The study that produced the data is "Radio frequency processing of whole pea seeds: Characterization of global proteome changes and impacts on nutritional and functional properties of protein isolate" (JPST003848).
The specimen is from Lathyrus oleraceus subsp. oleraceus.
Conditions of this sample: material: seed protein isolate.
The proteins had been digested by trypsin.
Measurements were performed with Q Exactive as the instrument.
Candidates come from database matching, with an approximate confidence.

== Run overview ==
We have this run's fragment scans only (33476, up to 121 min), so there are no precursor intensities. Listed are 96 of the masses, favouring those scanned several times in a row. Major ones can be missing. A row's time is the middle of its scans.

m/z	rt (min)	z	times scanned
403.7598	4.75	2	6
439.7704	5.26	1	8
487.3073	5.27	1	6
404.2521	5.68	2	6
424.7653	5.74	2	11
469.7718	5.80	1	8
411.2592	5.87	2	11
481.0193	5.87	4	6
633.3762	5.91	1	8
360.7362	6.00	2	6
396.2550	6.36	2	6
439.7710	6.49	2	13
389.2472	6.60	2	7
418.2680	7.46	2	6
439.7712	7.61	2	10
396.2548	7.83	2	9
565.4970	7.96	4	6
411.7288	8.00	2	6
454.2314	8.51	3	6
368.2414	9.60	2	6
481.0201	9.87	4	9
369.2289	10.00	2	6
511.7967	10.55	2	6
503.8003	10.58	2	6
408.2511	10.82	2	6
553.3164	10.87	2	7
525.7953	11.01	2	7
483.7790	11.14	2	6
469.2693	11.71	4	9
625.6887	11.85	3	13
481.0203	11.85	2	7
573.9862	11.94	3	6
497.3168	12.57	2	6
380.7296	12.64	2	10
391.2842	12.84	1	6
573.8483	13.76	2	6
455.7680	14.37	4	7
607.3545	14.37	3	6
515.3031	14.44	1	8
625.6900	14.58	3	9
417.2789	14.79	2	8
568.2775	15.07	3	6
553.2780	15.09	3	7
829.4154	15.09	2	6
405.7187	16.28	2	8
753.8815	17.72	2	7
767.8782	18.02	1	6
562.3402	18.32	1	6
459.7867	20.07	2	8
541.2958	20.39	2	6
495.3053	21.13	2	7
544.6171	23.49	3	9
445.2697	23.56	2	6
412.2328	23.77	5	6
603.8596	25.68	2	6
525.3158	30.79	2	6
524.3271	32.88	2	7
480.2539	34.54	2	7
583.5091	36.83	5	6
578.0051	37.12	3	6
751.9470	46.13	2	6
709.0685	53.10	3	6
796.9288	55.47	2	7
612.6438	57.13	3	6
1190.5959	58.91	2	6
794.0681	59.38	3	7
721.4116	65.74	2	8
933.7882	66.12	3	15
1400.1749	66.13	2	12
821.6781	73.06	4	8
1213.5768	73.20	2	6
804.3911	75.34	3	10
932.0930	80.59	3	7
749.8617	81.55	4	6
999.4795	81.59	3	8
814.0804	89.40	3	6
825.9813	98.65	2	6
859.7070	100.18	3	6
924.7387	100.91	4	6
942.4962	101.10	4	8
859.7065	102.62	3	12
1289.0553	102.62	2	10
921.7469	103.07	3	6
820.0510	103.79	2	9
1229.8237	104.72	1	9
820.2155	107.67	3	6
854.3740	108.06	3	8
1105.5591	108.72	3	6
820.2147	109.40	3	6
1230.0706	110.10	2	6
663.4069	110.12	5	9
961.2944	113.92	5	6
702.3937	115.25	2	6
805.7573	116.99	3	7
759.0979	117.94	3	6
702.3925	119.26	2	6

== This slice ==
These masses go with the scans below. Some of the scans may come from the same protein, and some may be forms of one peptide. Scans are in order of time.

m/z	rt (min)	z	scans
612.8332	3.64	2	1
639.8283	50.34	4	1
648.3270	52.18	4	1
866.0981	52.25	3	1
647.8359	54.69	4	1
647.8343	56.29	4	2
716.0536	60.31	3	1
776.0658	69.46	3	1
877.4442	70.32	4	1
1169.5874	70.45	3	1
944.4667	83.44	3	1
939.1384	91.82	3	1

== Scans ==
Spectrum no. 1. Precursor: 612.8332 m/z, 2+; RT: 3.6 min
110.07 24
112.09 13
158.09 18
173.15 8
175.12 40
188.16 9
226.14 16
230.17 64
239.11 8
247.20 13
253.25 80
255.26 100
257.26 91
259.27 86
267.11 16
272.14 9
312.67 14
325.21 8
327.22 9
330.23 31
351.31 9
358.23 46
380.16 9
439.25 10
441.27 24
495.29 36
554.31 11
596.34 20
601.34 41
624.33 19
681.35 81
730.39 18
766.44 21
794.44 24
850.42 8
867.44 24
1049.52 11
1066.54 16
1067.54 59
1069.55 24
Identified fragments: Imm-H 110.07, Imm-R-NH3 112.09, y1-NH3 158.09, y1 175.12, cleaved tag 230.17, a1 330.23, b1 358.23, b2 495.29, a3 596.34, y5 601.34, b3 624.33, b4 681.35, y6 730.39, a5 766.44, b5 794.44, y7-NH3 850.42, y7 867.44
Call: (tmt)-QHEGLQQR (0.90)

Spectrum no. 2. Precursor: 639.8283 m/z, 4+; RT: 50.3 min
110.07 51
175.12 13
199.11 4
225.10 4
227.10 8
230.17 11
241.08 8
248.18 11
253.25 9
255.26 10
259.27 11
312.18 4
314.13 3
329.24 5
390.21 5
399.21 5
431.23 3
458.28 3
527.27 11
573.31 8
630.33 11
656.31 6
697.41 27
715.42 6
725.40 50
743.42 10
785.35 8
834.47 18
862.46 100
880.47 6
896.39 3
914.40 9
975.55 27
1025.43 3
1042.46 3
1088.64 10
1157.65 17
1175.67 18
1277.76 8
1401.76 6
Identified fragments: no ion series assigned
Call: unassigned

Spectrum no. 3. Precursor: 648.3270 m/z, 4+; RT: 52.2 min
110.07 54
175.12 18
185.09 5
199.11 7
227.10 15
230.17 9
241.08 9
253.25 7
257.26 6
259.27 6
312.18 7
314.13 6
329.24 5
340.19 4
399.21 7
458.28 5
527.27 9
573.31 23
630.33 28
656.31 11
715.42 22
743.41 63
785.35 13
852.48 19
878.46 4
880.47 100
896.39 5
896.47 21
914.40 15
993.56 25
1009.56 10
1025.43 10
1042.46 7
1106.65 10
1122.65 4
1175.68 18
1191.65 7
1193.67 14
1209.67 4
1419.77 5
Identified fragments: Imm-H 110.07, y1 175.12, cleaved tag 230.17, y2 312.18, b1 329.24, y3 399.21, b2 458.28, y4 527.27, b3 573.31, b4 630.33, y5 656.31, a5 715.42, b5 743.41, y6 785.35, a6 852.48, b6 880.47, y7-H2O 896.39, y7 914.40, b7 993.56, y8-NH3 1025.43, y8 1042.46, b8 1106.65, b9 1193.67
Call: (tmt)-VEDGLHIISP(ox)ELQEEEQSHR (0.50) or (tmt)-VEDGLH(ox)IISPELQEEEQSHR (0.15)
The peaks do not settle the modification site.

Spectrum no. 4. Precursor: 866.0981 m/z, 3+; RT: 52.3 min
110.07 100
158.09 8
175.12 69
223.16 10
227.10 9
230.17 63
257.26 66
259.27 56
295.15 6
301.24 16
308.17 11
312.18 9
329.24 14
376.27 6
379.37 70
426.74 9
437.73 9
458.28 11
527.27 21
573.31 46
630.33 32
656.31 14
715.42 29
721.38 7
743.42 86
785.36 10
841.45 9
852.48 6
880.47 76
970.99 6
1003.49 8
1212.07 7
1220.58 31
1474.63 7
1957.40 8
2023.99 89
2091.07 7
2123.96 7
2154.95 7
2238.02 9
Identified fragments: Imm-H 110.07, y1-NH3 158.09, y1 175.12, cleaved tag 230.17, y2-NH3 295.15, a1 301.24, internal GLH 308.17, y2 312.18, b1 329.24, b2 458.28, y4 527.27, b3 573.31, b4 630.33, y5 656.31, a5 715.42, b11++ 721.38, b5 743.42, y6 785.36, a6 852.48, b6 880.47, b15++ 970.99, y17-H2O++ 1003.49, y17 2023.99
Call: (tmt)-VEDGLHIISPELQEEEQSHR + a sodium ion in place of a proton (+21.982 Da) (site open) (0.90)

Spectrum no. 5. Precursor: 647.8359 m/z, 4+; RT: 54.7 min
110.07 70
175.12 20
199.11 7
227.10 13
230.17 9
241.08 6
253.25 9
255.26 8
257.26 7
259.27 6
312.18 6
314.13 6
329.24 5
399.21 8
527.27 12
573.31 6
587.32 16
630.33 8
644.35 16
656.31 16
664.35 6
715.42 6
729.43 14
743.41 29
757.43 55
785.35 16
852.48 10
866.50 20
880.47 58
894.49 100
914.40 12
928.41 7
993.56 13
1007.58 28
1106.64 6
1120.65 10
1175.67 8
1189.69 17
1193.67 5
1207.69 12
Identified fragments: Imm-H 110.07, y1 175.12, internal PE-CO 199.11, internal PE 227.10, cleaved tag 230.17, y2 312.18, internal SPE 314.13, b1 329.24, y3 399.21, y4 527.27, b3 587.32, b4 644.35, y5 656.31, a5 729.43, b5 757.43, y6 785.35, a6 866.50, b6 894.49, y7 914.40, b7 1007.58, b8 1120.65, b9 1207.69
Call: (tmt)-VED(me)GLHIISPELQEEEQSHR (0.35) or (tmt)-VE(me)DGLHIISPELQEEEQSHR (0.25) or (tmt)-VEDGLHIISPE(me)LQEEEQSHR (0.15) or (tmt)-VEDGLHIISPELQE(me)EEQSHR (0.10)
The peaks do not settle the modification site.

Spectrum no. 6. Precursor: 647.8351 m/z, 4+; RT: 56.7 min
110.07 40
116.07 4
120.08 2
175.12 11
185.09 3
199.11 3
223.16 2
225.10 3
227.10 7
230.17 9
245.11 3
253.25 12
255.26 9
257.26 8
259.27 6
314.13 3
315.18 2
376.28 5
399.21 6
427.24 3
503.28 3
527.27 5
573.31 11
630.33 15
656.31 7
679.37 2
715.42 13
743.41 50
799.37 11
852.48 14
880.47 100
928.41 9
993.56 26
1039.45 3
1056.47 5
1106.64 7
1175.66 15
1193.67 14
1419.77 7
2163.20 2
Relative to scan 4, the neutral mass is about 7.96 Da lighter. Shared peaks include scan 4's b3, b4, b5, b6, y1, y4 and y5.
Identified fragments: Imm-H 110.07, y1 175.12, internal SP 185.09, internal PE-CO 199.11, internal SH 225.10, internal PE 227.10, cleaved tag 230.17, internal SPE 314.13, y3 399.21, y4 527.27, b3 573.31, b4 630.33, y5 656.31, a5 715.42, b5 743.41, y6 799.37, a6 852.48, b6 880.47, y7 928.41, b7 993.56, y8-NH3 1039.45, y8 1056.47, b8 1106.64, b9-H2O 1175.66, b9 1193.67, b11 1419.77
Call: (tmt)-VEDGLHIISPELQEE(me)EQSHR (0.85)

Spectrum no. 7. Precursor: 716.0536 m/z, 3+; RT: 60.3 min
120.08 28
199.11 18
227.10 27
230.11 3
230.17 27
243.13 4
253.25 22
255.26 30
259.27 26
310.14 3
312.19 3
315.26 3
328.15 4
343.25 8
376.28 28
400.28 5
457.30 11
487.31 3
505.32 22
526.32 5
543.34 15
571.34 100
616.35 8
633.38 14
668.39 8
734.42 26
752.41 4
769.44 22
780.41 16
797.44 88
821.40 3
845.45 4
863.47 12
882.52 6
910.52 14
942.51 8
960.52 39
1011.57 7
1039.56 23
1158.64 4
Identified fragments: Imm-F 120.08, internal PE-CO 199.11, internal PE 227.10, internal TQ 230.11, cleaved tag 230.17, internal EI 243.13, internal PET-H2O 310.14, a1 315.26, internal PET 328.15, b1 343.25, y1 376.28, b2 400.28, b3 457.30, y2-H2O 487.31, y2 505.32, a4 543.34, b4 571.34, y3-NH3 616.35, y3 633.38, b5 668.39, y4 734.42, a6 769.44, b6-NH3 780.41, b6 797.44, y5-H2O 845.45, y5 863.47, a7 882.52, b7 910.52, y6-H2O 942.51, y6 960.52, a8 1011.57, b8 1039.56
Call: (tmt)-LGGNPEIEFPETQEK(tmt) (0.99)

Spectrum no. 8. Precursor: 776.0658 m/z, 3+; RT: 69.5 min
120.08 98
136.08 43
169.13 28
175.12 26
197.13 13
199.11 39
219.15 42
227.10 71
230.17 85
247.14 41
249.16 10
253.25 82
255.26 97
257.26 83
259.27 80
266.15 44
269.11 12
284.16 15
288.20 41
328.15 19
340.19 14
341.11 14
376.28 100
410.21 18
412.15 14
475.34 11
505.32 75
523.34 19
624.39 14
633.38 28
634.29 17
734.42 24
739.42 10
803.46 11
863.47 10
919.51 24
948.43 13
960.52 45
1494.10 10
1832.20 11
Compared with scan 7, this peptide measures about 180.04 Da heavier. Shared peaks include that scan's y1, y2, y3, y4, y5 and y6.
Identified fragments: Imm-F 120.08, Imm-Y 136.08, a2 219.15, cleaved tag 230.17, b2 247.14, internal PET 328.15, internal PEI 340.19, y1 376.28, b3 410.21, y2 505.32, y3 633.38, y4 734.42, y5 863.47, y6 960.52
Call: VFYLGGNPEIEFPETQEK(tmt) (0.90)

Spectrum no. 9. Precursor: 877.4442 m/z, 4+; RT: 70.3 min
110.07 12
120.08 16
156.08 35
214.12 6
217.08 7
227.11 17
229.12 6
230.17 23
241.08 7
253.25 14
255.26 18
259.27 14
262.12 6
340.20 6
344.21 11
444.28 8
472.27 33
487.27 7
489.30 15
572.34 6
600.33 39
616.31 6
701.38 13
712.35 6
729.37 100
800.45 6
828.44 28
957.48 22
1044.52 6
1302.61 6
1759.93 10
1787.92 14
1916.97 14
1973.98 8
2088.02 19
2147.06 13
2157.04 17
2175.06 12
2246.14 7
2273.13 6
Identified fragments: Imm-H 110.07, Imm-F 120.08, y1 156.08, internal NV 214.12, internal ES 217.08, y2 227.11, internal EV 229.12, cleaved tag 230.17, internal FN 262.12, y3 340.20, b2 344.21, a3 444.28, b3 472.27, y4 487.27, a4 572.34, b4 600.33, y5 616.31, a5 701.38, b5-NH3 712.35, b5 729.37, a6 800.45, b6 828.44, b7 957.48, b8 1044.52, b10 1302.61, a12 1759.93, b12 1787.92, b13 1916.97, b14 1973.98, b15 2088.02, a16 2147.06, b16-H2O 2157.04, b16 2175.06
Call: (tmt)-GGQQEVESEEQK(tmt)EGNSVLSGFNVEFLAH (0.99)

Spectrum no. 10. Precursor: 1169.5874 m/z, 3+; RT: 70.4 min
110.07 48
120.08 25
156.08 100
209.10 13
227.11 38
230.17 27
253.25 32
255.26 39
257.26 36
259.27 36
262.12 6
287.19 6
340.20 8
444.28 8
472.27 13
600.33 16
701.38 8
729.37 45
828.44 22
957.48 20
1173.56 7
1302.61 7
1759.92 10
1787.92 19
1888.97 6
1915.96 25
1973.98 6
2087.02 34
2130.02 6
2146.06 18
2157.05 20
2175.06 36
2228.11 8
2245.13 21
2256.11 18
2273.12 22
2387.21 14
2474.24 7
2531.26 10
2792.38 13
Same neutral mass as scan 9, in a different charge state and at about the same time. The peaks in common include scan 9's b7, b10, b12, b14, b16, y1, y2 and y3.
Identified fragments: Imm-H 110.07, Imm-F 120.08, y1 156.08, y2-H2O 209.10, y2 227.11, cleaved tag 230.17, internal FN 262.12, b1 287.19, y3 340.20, a3 444.28, b3 472.27, b4 600.33, a5 701.38, b5 729.37, b6 828.44, b7 957.48, b9 1173.56, b10 1302.61, a12 1759.92, b12 1787.92, b14 1973.98, b16-H2O 2157.05, b16 2175.06, b17-H2O 2256.11, b18 2387.21, b19 2474.24, b20 2531.26, b22 2792.38
Call: (tmt)-GGQQEVESEEQK(tmt)EGNSVLSGFNVEFLAH (0.99)

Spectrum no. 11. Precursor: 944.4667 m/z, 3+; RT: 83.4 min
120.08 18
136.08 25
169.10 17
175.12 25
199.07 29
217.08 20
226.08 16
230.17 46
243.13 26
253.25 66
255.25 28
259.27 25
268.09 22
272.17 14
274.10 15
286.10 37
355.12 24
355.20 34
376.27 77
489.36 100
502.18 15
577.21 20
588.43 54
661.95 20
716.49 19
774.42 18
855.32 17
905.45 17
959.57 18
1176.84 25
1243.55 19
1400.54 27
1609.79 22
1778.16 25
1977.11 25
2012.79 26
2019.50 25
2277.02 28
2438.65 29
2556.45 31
Identified fragments: Imm-Y 136.08, b2-H2O 199.07, b2 217.08, cleaved tag 230.17, internal SEG 274.10, b3-H2O 286.10, y1 376.27, y2 489.36, b5-H2O 502.18, b6 577.21, y3 588.43, y4 716.49, y6 959.57
Call: (ac)-SSSSEGYAIELYM(ox)DPALENQVLK(tmt) (0.90)

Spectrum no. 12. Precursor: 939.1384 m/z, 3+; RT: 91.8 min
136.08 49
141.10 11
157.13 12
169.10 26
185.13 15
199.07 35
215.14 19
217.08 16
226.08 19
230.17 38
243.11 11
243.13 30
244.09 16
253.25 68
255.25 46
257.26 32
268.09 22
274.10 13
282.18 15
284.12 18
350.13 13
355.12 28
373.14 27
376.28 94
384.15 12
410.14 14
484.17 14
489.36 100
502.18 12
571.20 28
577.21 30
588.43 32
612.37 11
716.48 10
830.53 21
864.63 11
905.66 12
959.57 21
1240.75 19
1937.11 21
Compared with scan 11, the neutral mass is about 15.98 Da lighter. Shared peaks include scan 11's b2, b6, y1, y2, y3, y4 and y6.
Identified fragments: Imm-Y 136.08, internal PA-CO 141.10, internal AI-CO 157.13, internal PA 169.10, internal AI 185.13, b2-H2O 199.07, internal IE-CO 215.14, b2 217.08, internal EN-H2O 226.08, cleaved tag 230.17, internal NQ 243.11, internal IE 243.13, internal EN 244.09, internal SEG 274.10, internal PAL 282.18, internal DPA 284.12, b4-H2O 373.14, y1 376.28, internal YMD 410.14, y2 489.36, b5-H2O 502.18, b6 577.21, y3 588.43, y4 716.48, y5 830.53, y6 959.57, y9 1240.75
Call: (ac)-SSSSEGYAIELYMDPALENQVLK(tmt) (0.90)

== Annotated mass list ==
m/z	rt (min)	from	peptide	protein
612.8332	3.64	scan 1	(tmt)-QHEGLQQR	Cupin type-1 domain-containing protein (A0A9D4W4Y0)
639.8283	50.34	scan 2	unknown	-
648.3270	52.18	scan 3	(tmt)-VEDGLHIISP(ox)ELQEEEQSHR (uncertain)	Cupin type-1 domain-containing protein (A0A9D4W4Y0), if the peptide is right
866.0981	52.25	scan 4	(tmt)-VEDGLHIISPELQEEEQSHR with a sodium ion in place of a proton (+21.982 Da); the site is not settled	Cupin type-1 domain-containing protein (A0A9D4W4Y0)
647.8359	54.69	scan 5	(tmt)-VED(me)GLHIISPELQEEEQSHR (site uncertain)	Cupin type-1 domain-containing protein (A0A9D4W4Y0)
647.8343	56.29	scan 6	(tmt)-VEDGLHIISPELQEE(me)EQSHR	Cupin type-1 domain-containing protein (A0A9D4W4Y0)
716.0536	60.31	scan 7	(tmt)-LGGNPEIEFPETQEK(tmt)	Cupin type-1 domain-containing protein (A0A9D4W4Y0)
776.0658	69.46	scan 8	VFYLGGNPEIEFPETQEK(tmt)	Cupin type-1 domain-containing protein (A0A9D4W4Y0)
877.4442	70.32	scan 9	(tmt)-GGQQEVESEEQK(tmt)EGNSVLSGFNVEFLAH	Cupin type-1 domain-containing protein (A0A9D4W4Y0)
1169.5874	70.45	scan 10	(tmt)-GGQQEVESEEQK(tmt)EGNSVLSGFNVEFLAH	Cupin type-1 domain-containing protein (A0A9D4W4Y0)
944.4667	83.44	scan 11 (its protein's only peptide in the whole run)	(ac)-SSSSEGYAIELYM(ox)DPALENQVLK(tmt)	Uncharacterized protein (A0A9D5GV44) (rests on one peptide)
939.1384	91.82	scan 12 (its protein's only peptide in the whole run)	(ac)-SSSSEGYAIELYMDPALENQVLK(tmt)	Uncharacterized protein (A0A9D5GV44) (rests on one peptide)

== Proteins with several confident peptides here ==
- Scans 1, 4, 5, 6, 7, 8, 9 and 10: 5 peptides of Cupin type-1 domain-containing protein (KIW84_061704, A0A9D4W4Y0). These scans cover residues 186-211, 220-247 and 272-291 of its 572 residues. Scan 3 may belong here too.